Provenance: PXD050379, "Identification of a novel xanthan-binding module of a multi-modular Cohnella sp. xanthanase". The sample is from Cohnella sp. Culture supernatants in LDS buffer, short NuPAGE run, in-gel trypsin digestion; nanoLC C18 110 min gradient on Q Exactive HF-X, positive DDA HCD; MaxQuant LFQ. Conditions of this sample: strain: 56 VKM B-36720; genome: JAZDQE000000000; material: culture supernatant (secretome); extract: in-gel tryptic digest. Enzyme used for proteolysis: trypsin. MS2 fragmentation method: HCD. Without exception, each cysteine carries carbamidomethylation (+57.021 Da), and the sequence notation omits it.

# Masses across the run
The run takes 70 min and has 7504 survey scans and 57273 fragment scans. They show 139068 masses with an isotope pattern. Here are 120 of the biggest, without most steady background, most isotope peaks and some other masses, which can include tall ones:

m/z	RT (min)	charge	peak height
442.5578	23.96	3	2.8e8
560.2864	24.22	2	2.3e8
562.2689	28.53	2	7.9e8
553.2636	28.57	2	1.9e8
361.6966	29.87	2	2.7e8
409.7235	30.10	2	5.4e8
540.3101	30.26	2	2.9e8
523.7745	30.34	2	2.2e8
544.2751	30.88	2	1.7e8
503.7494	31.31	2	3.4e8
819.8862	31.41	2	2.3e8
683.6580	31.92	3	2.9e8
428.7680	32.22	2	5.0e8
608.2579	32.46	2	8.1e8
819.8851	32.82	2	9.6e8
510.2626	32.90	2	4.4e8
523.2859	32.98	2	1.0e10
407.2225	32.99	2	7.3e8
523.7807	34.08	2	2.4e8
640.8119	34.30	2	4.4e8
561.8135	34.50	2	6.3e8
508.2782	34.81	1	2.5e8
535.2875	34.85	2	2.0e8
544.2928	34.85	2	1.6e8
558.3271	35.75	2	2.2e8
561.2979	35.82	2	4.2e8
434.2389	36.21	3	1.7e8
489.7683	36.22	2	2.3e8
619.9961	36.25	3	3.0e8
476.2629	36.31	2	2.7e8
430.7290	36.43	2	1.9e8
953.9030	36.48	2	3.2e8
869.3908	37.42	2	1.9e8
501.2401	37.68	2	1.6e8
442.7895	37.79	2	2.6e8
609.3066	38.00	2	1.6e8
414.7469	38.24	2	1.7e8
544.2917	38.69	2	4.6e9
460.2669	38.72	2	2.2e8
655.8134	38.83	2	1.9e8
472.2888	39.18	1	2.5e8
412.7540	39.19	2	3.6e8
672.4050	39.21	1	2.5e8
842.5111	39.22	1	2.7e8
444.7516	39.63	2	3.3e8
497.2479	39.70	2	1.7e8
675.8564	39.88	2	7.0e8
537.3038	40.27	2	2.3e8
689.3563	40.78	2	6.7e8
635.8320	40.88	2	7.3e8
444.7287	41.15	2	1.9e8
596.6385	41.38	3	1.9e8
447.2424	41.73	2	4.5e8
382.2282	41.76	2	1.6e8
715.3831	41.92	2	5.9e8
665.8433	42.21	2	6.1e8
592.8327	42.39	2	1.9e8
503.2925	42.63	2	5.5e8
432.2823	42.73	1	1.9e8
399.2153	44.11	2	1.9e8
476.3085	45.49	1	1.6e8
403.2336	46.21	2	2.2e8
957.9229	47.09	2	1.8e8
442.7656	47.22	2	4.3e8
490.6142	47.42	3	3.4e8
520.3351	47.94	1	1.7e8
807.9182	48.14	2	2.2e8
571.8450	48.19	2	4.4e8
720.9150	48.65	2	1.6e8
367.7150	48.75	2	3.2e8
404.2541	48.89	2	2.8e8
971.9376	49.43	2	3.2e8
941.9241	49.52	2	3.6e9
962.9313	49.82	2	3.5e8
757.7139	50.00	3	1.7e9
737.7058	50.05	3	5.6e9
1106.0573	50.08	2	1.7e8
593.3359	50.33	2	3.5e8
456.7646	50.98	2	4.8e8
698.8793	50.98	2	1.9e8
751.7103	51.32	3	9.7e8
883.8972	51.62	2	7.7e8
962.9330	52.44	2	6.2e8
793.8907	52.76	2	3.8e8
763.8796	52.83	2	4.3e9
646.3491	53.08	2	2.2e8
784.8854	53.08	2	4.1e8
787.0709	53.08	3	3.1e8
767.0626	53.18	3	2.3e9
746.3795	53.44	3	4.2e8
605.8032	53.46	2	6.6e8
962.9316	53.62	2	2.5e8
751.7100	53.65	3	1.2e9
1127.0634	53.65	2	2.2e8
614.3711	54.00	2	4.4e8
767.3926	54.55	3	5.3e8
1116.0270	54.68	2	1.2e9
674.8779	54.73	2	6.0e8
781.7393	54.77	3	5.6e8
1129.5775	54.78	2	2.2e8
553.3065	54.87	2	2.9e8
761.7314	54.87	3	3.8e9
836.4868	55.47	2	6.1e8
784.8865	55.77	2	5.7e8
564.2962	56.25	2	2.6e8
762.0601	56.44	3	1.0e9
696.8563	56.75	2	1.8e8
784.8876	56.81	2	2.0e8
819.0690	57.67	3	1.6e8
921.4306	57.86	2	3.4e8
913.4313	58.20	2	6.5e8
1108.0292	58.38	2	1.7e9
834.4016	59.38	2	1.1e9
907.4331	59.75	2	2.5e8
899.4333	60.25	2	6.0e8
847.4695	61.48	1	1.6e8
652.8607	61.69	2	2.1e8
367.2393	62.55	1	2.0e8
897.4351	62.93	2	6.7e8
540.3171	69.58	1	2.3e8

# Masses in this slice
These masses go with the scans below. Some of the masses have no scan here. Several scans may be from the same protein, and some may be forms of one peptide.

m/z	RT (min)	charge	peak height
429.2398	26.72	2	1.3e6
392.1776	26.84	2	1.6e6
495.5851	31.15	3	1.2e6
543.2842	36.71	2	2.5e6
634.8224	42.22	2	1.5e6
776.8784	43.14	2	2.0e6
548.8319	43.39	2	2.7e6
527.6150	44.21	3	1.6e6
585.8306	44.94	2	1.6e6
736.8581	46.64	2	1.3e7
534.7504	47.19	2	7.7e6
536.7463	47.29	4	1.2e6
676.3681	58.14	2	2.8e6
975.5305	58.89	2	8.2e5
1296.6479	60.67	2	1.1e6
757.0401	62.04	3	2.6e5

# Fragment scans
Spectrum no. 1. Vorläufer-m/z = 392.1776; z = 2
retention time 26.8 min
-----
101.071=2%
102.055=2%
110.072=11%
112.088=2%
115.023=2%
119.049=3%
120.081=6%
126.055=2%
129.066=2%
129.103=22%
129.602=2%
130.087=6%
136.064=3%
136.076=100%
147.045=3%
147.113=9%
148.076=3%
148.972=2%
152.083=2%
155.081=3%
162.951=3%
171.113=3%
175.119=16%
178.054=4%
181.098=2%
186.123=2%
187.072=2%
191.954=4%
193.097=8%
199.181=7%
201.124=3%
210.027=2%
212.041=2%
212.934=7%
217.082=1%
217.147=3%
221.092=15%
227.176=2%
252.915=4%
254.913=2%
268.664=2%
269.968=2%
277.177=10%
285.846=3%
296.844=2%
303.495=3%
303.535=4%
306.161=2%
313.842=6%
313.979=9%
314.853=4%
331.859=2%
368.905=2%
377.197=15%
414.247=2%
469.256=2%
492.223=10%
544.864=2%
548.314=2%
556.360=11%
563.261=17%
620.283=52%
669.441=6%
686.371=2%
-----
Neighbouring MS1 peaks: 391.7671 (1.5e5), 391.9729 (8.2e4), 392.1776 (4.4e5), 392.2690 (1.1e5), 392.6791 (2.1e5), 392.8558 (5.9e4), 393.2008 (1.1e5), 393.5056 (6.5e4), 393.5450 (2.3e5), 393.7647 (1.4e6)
Candidate: YGADAMR (prob. 0.99)
Protein: Valine--tRNA ligase (valS, A0ABT6TDE8, Cohnella hashimotonis)
Marked peaks: 101.071 internal-GA-CO, 112.088 Imm-R-NH3, 129.066 internal-GA, 136.076 Imm-Y, 175.119 y1, 187.072 internal-AD, 193.097 a2, 221.092 b2, 306.161 y2, 377.197 y3, 492.223 y4, 563.261 y5, 620.283 y6

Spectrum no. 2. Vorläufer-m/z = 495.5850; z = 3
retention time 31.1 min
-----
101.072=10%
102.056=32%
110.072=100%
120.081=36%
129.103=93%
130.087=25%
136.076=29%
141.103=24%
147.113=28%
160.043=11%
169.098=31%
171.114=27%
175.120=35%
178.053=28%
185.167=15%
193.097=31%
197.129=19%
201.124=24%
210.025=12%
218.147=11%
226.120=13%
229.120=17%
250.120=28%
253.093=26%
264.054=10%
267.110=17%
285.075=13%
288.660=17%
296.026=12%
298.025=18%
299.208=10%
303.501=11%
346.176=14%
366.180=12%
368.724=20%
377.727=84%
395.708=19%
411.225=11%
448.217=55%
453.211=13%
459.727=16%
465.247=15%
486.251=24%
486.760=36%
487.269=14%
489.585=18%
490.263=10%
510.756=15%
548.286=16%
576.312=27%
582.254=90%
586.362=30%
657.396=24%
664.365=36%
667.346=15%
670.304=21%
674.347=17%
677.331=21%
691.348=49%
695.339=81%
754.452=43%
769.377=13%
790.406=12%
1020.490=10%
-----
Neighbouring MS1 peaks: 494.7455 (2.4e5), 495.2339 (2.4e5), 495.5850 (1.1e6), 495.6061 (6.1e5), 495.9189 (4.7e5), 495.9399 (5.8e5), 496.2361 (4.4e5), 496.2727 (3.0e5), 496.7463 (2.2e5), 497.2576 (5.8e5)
Candidate: HDLVTEVDKGSER (prob. 0.99)
Protein: Inositol-1-monophosphatase (KB449_25045, A0ABT6TN08, Cohnella hashimotonis)
Marked peaks: 102.056 Imm-E, 110.072 Imm-H, 175.120 y1, 253.093 b2, 288.660 y5++, 346.176 y6++, 366.180 b3, 395.708 y7++, 448.217 y4, 465.247 b4, 489.585 prec-H2O+++, 510.756 y9++, 548.286 b5-H2O, 576.312 y5, 667.346 a6, 674.347 y12++, 677.331 b6-H2O, 691.348 y6, 695.339 b6, 790.406 y7, 1020.490 y9

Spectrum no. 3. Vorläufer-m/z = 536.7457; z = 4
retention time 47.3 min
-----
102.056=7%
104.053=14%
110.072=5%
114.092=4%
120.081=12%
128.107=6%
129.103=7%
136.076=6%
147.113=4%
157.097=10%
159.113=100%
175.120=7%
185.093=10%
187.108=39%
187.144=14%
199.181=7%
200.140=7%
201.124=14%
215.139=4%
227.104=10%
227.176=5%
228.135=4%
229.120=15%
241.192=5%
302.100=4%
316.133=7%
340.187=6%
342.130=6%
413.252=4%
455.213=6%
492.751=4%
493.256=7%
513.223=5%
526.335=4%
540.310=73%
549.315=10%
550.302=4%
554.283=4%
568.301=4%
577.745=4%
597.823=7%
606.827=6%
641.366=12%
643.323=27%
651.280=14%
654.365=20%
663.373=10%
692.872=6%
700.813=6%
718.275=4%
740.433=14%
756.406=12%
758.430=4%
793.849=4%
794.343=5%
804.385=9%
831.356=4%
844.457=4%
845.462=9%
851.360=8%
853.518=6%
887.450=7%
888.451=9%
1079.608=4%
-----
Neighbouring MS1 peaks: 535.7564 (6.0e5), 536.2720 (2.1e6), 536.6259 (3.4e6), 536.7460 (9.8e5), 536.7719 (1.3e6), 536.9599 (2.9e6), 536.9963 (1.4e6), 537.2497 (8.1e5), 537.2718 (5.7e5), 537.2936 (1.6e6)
Candidate: VETLEGDVFEGHLMHCDR (prob. 0.99)
Protein: DUF2642 domain-containing protein (KB449_29935, A0ABT6TS87, Cohnella hashimotonis)
Marked peaks: 102.056 Imm-E, 104.053 Imm-M, 110.072 Imm-H, 120.081 Imm-F, 175.120 y1, 201.124 a2, 229.120 b2, 513.223 y8++, 554.283 b5-H2O, 577.745 y9++, 651.280 y10++, 700.813 y11++, 718.275 y5, 831.356 y6, 851.360 y14++

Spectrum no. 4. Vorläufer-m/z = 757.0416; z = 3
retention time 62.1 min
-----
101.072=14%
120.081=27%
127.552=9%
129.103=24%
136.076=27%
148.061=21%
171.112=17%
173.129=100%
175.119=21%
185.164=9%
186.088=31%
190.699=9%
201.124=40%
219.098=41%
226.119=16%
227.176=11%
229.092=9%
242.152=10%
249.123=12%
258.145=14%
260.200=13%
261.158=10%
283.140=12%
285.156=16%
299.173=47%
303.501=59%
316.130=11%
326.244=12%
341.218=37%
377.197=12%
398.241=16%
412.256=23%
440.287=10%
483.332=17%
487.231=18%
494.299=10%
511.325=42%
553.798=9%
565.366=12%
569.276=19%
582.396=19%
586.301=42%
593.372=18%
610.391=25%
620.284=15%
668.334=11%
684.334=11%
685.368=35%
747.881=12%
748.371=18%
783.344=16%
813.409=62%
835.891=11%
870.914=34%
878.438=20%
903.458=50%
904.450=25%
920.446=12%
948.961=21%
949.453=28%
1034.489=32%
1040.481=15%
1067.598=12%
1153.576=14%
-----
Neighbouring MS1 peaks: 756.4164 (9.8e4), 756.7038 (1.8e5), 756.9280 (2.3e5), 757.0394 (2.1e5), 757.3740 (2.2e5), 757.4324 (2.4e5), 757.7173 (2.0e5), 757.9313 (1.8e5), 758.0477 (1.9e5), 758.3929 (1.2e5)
Candidate: SLGNGVDPFEVIEKYGADAMR picked at isotope +1 (prob. 0.98)
Protein: Valine--tRNA ligase (valS, A0ABT6TDE8, Cohnella hashimotonis)
Marked peaks: 120.081 Imm-F, 136.076 Imm-Y, 173.129 a2, 175.119 y1, 201.124 b2, 229.092 internal-GNG, 258.145 b3, 285.156 internal-LGN, 377.197 y3, 620.284 y6, 783.344 y7, 813.409 y14++, 870.914 y15++, 920.446 y16++, 948.961 y17++, 1034.489 y19++, 1040.481 y9, 1153.576 y10

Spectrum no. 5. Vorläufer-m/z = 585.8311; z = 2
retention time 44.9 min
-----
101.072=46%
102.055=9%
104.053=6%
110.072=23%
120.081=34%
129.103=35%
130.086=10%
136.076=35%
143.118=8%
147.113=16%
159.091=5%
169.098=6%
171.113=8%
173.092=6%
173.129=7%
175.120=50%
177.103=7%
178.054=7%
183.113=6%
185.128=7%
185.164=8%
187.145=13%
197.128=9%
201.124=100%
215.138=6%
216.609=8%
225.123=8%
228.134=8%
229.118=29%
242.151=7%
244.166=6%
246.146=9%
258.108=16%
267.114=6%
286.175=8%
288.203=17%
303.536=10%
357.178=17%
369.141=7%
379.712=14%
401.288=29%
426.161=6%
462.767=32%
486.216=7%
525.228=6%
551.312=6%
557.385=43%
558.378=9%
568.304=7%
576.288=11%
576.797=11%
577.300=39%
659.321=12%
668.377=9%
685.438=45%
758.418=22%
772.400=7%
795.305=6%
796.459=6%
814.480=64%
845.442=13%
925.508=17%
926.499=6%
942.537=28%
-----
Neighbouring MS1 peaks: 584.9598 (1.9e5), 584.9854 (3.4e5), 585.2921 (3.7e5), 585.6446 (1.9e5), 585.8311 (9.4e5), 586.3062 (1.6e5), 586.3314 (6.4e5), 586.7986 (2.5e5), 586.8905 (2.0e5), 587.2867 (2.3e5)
Candidate: DLQEQGVLIR (prob. 0.99)
Protein: Valine--tRNA ligase (valS, A0ABT6TDE8, Cohnella hashimotonis)
Marked peaks: 101.072 Imm-Q, 102.055 Imm-E, 175.120 y1, 201.124 a2, 229.118 b2, 242.151 internal-LQ, 258.108 internal-QE, 288.203 y2, 357.178 b3, 401.288 y3, 462.767 y8-H2O++, 486.216 b4, 557.385 y5, 685.438 y6, 814.480 y7, 925.508 y8-NH3, 942.537 y8

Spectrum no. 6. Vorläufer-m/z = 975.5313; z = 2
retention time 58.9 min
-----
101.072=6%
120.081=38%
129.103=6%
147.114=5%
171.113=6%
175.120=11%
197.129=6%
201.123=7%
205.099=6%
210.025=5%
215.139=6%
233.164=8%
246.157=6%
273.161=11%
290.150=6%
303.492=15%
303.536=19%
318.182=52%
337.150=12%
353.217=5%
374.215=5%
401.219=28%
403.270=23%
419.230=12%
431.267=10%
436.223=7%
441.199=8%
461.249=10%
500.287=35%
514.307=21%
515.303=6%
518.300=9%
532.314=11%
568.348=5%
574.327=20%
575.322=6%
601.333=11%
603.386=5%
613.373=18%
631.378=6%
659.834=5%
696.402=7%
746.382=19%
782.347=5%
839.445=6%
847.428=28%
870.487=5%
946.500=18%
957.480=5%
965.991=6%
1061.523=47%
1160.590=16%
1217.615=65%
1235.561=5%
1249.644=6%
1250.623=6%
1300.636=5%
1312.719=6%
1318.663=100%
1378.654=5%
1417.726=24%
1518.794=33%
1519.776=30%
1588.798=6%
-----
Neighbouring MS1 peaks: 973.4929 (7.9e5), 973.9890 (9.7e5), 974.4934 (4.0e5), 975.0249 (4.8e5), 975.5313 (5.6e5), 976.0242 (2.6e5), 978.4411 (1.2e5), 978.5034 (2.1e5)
Candidate: IGFITVTGVDVTGDLSQAR picked at isotope +1 (prob. 0.99)
Protein: Ribosome-binding factor A (rbfA, A0ABT6TH49, Cohnella hashimotonis)
Marked peaks: 101.072 Imm-Q, 120.081 Imm-F, 171.113 b2, 175.120 y1, 197.129 internal-IT-H2O, 201.123 internal-TV, 205.099 internal-GF, 215.139 internal-IT, 246.157 y2, 318.182 b3, 374.215 y3, 403.270 a4, 419.230 internal-GFIT, 431.267 b4, 461.249 y4, 514.307 b5-H2O, 532.314 b5, 574.327 y5, 603.386 a6, 613.373 b6-H2O, 631.378 b6, 659.834 y13++, 746.382 y7, 847.428 y8, 946.500 y9, 1061.523 y10, 1160.590 y11, 1217.615 y12, 1300.636 y13-H2O, 1318.663 y13, 1417.726 y14, 1518.794 y15

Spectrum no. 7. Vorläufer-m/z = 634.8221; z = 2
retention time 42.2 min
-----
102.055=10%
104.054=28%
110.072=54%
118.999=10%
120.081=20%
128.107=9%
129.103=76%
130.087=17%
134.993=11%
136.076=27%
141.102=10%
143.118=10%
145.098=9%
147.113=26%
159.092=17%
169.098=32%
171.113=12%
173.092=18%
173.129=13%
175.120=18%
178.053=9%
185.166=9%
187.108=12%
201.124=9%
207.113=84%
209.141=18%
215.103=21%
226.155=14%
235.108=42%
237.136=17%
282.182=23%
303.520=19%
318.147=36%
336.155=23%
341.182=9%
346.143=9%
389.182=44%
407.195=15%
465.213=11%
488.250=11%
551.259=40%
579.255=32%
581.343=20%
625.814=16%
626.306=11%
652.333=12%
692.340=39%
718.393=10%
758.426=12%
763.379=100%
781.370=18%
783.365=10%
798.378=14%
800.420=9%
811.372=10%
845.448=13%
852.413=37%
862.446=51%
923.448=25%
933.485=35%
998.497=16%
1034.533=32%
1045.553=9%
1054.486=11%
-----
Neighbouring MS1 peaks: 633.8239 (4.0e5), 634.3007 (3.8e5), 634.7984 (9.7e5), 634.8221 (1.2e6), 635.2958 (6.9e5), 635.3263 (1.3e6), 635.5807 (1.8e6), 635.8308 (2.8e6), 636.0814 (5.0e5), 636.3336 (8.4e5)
Candidate: SFTAVAINCASK (prob. 0.99)
Protein: Inositol-1-monophosphatase (KB449_25045, A0ABT6TN08, Cohnella hashimotonis)
Marked peaks: 120.081 Imm-F, 129.103 y1-H2O, 130.087 y1-NH3, 143.118 internal-AV-CO, 145.098 internal-TA-CO, 147.113 y1, 171.113 internal-AV, 173.092 internal-TA, 207.113 a2, 235.108 b2, 318.147 b3-H2O, 336.155 b3, 389.182 b4-H2O, 407.195 b4, 465.213 y4, 488.250 b5-H2O, 579.255 y5, 625.814 prec-H2O++, 626.306 prec-NH3++, 692.340 y6, 763.379 y7, 862.446 y8, 933.485 y9, 1034.533 y10

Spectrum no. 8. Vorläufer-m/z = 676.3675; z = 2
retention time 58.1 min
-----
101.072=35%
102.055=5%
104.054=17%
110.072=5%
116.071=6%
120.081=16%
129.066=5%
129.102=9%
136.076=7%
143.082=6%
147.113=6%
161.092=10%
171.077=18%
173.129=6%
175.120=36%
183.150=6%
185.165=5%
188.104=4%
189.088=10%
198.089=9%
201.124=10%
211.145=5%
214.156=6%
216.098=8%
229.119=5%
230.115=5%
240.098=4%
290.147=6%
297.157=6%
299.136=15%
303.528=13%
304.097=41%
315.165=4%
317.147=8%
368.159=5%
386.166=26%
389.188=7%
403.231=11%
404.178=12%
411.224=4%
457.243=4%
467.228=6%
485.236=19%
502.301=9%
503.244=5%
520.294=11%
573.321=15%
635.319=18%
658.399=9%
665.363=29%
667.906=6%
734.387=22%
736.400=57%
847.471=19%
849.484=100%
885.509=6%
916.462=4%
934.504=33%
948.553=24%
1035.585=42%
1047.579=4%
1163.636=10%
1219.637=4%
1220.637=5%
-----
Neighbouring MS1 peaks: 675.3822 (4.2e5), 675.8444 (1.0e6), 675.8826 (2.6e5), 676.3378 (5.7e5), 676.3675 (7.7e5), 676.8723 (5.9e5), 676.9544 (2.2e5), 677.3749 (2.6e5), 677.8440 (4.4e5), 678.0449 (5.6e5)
Candidate: STQSVIAYVLDR (prob. 0.65); STQSVLAYVLDR (prob. 0.30)
Protein: Valine--tRNA ligase (valS, A0ABT6TDE8, Cohnella hashimotonis)
Marked peaks under the best match: 101.072 Imm-Q, 136.076 Imm-Y, 161.092 a2, 171.077 b2-H2O, 175.120 y1, 188.104 internal-QS-CO, 189.088 b2, 198.089 internal-QS-H2O, 201.124 internal-LD-CO, 216.098 internal-QS, 229.119 internal-LD, 230.115 internal-TQ, 290.147 y2, 297.157 internal-QSV-H2O, 299.136 b3-H2O, 315.165 internal-QSV, 317.147 b3, 386.166 b4-H2O, 403.231 y3, 404.178 b4, 485.236 b5-H2O, 502.301 y4, 503.244 b5, 573.321 y10-H2O++, 665.363 y5, 736.400 y6, 849.484 y7, 948.553 y8, 1035.585 y9, 1163.636 y10

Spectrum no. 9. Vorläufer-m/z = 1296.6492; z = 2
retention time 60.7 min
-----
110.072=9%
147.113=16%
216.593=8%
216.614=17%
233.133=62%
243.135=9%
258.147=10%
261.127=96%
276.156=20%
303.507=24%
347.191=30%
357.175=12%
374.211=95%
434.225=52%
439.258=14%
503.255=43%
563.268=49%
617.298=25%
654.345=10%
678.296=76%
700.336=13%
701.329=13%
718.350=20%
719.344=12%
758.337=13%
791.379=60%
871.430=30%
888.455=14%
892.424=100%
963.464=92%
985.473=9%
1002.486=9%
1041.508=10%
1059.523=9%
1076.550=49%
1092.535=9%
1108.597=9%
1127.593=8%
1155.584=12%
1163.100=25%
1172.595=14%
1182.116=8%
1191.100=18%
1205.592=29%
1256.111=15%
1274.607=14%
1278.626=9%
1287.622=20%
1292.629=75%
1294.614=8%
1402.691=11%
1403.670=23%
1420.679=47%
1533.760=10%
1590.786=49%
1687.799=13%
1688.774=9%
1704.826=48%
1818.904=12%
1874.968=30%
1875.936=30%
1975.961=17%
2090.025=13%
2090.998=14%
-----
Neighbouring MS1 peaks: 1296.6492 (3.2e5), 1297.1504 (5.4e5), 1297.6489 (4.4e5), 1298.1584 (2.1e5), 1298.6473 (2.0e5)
Candidate: M[Oxidation]LIENTGLNGTQIDLATLDESAEK (prob. 0.99)
Protein: YugN family protein (KB449_15860, A0ABT6TIS2, Cohnella hashimotonis)
Marked peaks: 147.113 y1, 233.133 a2, 243.135 internal-IE, 258.147 y2-H2O, 261.127 b2, 276.156 y2, 347.191 y3, 357.175 internal-IEN, 374.211 b3, 434.225 y4, 439.258 b4-CH4SO, 503.255 b4, 563.268 y5, 617.298 b5, 654.345 b6-CH4SO, 678.296 y6, 700.336 b6-H2O, 718.350 b6, 758.337 b7-NH3, 791.379 y7, 871.430 b8-NH3, 888.455 b8, 892.424 y8, 963.464 y9, 985.473 b9-NH3, 1002.486 b9, 1041.508 b10-H2O, 1059.523 b10, 1076.550 y10, 1287.622 prec-H2O++, 1533.760 y14, 1590.786 y15, 1687.799 y16-NH3, 1704.826 y16, 2090.025 y20

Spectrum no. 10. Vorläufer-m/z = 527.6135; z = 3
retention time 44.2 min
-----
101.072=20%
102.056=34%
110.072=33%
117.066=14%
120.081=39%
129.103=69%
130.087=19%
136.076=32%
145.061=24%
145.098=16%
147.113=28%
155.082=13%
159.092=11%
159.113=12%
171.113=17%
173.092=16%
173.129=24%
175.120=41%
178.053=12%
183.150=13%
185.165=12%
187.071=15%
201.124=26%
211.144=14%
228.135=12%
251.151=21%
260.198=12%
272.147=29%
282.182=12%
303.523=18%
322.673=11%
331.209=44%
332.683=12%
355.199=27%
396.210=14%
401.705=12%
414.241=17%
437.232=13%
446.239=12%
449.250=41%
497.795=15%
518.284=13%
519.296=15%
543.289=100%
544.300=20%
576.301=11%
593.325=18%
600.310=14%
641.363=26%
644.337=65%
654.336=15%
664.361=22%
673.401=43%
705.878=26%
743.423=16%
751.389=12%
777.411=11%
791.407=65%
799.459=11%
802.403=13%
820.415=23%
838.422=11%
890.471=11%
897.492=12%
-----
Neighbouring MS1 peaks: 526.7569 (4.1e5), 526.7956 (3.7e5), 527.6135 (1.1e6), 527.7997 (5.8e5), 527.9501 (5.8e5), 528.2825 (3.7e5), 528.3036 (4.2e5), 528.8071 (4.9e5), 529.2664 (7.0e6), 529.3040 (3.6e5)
Candidate: SGKGVNFVPDRFEK picked at isotope +1 (prob. 0.99)
Protein: Valine--tRNA ligase (valS, A0ABT6TDE8, Cohnella hashimotonis)
Marked peaks: 102.056 Imm-E, 117.066 a2, 120.081 Imm-F, 129.103 y1-H2O, 130.087 y1-NH3, 145.061 b2, 147.113 y1, 272.147 b6++, 396.210 y6++, 437.232 y7-NH3++, 543.289 b6, 576.301 y9++, 644.337 b12-NH3++, 654.336 y11++, 791.407 y6, 890.471 y7

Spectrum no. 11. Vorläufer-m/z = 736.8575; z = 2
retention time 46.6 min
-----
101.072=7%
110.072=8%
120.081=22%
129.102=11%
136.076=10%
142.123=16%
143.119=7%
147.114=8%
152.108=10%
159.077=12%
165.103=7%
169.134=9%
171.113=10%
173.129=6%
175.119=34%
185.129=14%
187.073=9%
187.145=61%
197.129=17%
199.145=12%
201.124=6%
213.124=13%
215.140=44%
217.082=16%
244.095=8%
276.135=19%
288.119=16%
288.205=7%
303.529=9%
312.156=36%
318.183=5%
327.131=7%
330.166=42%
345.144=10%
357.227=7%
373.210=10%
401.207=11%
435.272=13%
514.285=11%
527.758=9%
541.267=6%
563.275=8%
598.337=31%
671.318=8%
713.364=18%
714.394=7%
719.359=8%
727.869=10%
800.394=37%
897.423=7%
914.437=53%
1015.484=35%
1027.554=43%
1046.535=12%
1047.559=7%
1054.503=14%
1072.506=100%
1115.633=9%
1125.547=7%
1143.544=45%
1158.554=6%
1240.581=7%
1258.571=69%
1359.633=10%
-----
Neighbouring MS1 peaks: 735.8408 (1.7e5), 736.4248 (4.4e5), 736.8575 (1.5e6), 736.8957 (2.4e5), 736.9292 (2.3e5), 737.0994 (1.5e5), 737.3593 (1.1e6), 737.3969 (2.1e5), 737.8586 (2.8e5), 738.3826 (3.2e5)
Candidate: LTDAGTNSDYFLR (prob. 0.99)
Protein: YugN family protein (KB449_15860, A0ABT6TIS2, Cohnella hashimotonis)
Marked peaks: 120.081 Imm-F, 136.076 Imm-Y, 159.077 internal-GT, 175.119 y1, 187.073 internal-DA, 187.145 a2, 197.129 b2-H2O, 215.140 b2, 217.082 internal-TD, 244.095 internal-DAG, 288.119 internal-TDA, 288.205 y2, 312.156 b3-H2O, 330.166 b3, 345.144 internal-TDAG, 373.210 a4, 401.207 b4, 435.272 y3, 527.758 y9-H2O++, 541.267 b6-H2O, 563.275 y10-H2O++, 598.337 y4, 713.364 y5, 800.394 y6, 914.437 y7, 1015.484 y8, 1054.503 y9-H2O, 1072.506 y9, 1143.544 y10, 1258.571 y11, 1359.633 y12

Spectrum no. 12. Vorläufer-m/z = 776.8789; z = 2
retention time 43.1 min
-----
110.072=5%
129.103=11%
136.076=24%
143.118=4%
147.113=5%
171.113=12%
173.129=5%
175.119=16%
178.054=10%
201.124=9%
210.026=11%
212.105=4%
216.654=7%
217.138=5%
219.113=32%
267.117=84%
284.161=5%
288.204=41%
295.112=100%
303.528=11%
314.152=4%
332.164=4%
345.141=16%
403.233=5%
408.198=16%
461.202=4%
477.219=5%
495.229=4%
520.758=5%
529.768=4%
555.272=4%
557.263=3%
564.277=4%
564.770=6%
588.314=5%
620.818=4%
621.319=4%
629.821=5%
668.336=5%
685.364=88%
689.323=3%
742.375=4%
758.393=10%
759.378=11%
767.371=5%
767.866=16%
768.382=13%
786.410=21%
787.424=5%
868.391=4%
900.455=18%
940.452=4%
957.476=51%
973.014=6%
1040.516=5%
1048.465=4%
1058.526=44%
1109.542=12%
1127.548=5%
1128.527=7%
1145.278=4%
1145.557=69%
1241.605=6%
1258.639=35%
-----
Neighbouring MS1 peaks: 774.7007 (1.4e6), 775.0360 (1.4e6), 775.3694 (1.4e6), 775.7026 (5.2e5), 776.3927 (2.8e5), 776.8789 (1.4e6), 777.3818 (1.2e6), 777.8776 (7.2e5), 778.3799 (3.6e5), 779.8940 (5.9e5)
Candidate: YMLSTGNTPGQDLR (prob. 0.99)
Protein: Valine--tRNA ligase (valS, A0ABT6TDE8, Cohnella hashimotonis)
Marked peaks: 136.076 Imm-Y, 173.129 internal-LS-CO, 175.119 y1, 201.124 internal-LS, 267.117 a2, 288.204 y2, 295.112 b2, 314.152 internal-MLS-H2O, 332.164 internal-MLS, 403.233 y3, 408.198 b3, 477.219 b4-H2O, 495.229 b4, 520.758 y10-H2O++, 529.768 y10++, 564.277 y11-H2O++, 564.770 y11-NH3++, 588.314 y5, 620.818 y12-H2O++, 621.319 y12-H2O++ isotope, 629.821 y12++, 668.336 y6-NH3, 685.364 y6, 767.866 prec-H2O++, 786.410 y7, 868.391 b8, 900.455 y8, 940.452 y9-NH3, 957.476 y9, 1040.516 y10-H2O, 1058.526 y10, 1127.548 y11-H2O, 1128.527 y11-NH3, 1145.557 y11, 1241.605 y12-NH3, 1258.639 y12

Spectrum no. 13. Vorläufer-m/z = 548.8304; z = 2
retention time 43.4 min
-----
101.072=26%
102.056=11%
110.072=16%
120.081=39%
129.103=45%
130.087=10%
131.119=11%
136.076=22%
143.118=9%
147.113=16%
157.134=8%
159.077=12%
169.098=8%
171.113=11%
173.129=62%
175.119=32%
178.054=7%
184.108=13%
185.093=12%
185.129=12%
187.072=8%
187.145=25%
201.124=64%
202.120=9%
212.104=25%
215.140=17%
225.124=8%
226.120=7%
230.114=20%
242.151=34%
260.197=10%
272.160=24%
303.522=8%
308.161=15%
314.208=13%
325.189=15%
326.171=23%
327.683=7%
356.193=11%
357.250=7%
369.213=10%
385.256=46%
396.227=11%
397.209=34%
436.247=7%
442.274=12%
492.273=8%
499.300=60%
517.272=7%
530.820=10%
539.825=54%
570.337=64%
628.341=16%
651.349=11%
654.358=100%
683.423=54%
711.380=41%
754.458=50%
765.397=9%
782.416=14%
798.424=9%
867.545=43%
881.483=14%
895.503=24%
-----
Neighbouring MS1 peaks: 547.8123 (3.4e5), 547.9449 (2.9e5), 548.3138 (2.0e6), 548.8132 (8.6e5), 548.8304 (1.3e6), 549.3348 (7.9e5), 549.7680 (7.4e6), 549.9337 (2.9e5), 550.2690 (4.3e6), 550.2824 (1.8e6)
Candidate: QTLALAPQVR (prob. 0.98)
Protein: Inositol-1-monophosphatase (KB449_25045, A0ABT6TN08, Cohnella hashimotonis)
Marked peaks: 101.072 a1, 175.119 y1, 202.120 a2, 212.104 b2-H2O, 230.114 b2, 325.189 b3-H2O, 326.171 b3-NH3, 396.227 b4-H2O, 397.209 b4-NH3, 499.300 y4, 539.825 prec-H2O++, 570.337 y5, 683.423 y6, 754.458 y7, 867.545 y8

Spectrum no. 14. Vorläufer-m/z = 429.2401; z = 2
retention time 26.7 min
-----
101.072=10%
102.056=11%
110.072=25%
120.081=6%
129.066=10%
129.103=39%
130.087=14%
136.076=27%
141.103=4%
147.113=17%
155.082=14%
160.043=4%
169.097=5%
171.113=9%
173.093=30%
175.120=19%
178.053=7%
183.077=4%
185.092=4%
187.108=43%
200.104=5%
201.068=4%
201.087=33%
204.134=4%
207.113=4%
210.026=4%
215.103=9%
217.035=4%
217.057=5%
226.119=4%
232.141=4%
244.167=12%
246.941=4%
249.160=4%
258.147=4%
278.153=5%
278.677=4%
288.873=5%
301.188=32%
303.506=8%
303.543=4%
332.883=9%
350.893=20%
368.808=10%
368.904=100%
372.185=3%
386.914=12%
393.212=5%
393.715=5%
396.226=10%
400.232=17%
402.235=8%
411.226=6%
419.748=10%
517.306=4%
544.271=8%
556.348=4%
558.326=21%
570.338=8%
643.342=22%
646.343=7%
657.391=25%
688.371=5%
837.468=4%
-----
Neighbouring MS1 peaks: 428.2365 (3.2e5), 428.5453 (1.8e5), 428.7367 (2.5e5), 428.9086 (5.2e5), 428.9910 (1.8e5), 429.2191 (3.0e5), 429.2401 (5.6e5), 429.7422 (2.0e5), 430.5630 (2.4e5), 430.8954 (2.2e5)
Candidate: AEVGVTPGK (prob. 0.95)
Protein: Valine--tRNA ligase (valS, A0ABT6TDE8, Cohnella hashimotonis)
Marked peaks: 102.056 Imm-E, 129.103 y1-H2O, 130.087 y1-NH3, 147.113 y1, 173.093 a2, 183.077 b2-H2O, 187.108 y2-NH3, 201.087 b2, 204.134 y2, 258.147 internal-GVT, 301.188 y3, 393.715 y8++, 402.235 y4, 558.326 y6, 657.391 y7

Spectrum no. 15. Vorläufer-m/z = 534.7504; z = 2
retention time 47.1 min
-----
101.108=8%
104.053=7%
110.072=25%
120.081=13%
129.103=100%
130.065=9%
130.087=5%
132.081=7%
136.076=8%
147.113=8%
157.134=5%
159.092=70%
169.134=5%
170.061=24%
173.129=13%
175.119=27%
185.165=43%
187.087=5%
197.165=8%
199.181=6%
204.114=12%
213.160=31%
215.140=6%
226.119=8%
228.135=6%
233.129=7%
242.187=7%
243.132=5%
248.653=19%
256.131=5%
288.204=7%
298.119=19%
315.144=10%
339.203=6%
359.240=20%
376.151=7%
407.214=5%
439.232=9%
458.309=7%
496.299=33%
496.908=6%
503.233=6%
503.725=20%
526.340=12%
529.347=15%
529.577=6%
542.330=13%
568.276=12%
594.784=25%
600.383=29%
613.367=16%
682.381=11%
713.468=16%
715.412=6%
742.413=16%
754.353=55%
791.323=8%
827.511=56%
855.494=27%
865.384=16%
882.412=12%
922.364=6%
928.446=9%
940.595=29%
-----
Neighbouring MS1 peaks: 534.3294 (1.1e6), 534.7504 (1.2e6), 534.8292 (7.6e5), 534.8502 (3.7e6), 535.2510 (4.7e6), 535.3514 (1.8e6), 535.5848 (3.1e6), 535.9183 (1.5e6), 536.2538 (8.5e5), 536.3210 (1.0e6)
Candidate: WQWEYTR (prob. 0.99)
Protein: YugN family protein (KB449_15860, A0ABT6TIS2, Cohnella hashimotonis)
Marked peaks: 136.076 Imm-Y, 159.092 Imm-W, 175.119 y1, 298.119 b2-NH3, 315.144 b2, 439.232 y3, 568.276 y4, 754.353 y5, 865.384 y6-NH3, 882.412 y6

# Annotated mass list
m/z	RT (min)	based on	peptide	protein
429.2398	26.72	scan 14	AEVGVTPGK	valS
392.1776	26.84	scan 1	YGADAMR	valS
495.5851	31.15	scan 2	HDLVTEVDKGSER	Inositol-1-monophosphatase (A0ABT6TN08)
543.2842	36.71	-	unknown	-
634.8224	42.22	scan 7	SFTAVAINCASK	Inositol-1-monophosphatase (A0ABT6TN08)
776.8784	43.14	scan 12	YMLSTGNTPGQDLR	valS
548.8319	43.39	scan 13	QTLALAPQVR	Inositol-1-monophosphatase (A0ABT6TN08)
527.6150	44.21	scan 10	SGKGVNFVPDRFEK picked at isotope +1	valS
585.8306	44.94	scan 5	DLQEQGVLIR	valS
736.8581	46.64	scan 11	LTDAGTNSDYFLR	YugN family protein (A0ABT6TIS2)
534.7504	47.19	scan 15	WQWEYTR	YugN family protein (A0ABT6TIS2)
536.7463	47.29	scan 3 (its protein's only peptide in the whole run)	VETLEGDVFEGHLMHCDR	DUF2642 domain-containing protein (A0ABT6TS87) (rests on one peptide)
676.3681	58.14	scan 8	STQSVIAYVLDR (I or L uncertain)	valS
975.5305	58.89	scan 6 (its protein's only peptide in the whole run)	IGFITVTGVDVTGDLSQAR picked at isotope +1	rbfA (rests on one peptide)
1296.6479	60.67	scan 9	M[Oxidation]LIENTGLNGTQIDLATLDESAEK	YugN family protein (A0ABT6TIS2)
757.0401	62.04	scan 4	SLGNGVDPFEVIEKYGADAMR picked at isotope +1	valS

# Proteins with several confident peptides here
- Scans 1, 4, 5, 8, 10, 12 and 14: 7 peptides of Valine--tRNA ligase (valS, A0ABT6TDE8, Cohnella hashimotonis). These scans cover residues 333-342, 385-398, 531-565, 670-681 and 745-753 of its 883 residues.
- Scans 2, 7 and 13: 3 peptides of Inositol-1-monophosphatase (KB449_25045, A0ABT6TN08, Cohnella hashimotonis). These scans cover residues 12-23, 45-57 and 189-198 of its 278 residues.
- Scans 9, 11 and 15: 3 peptides of YugN family protein (KB449_15860, A0ABT6TIS2, Cohnella hashimotonis). These scans cover residues 1-24, 30-36 and 43-55 of its 114 residues.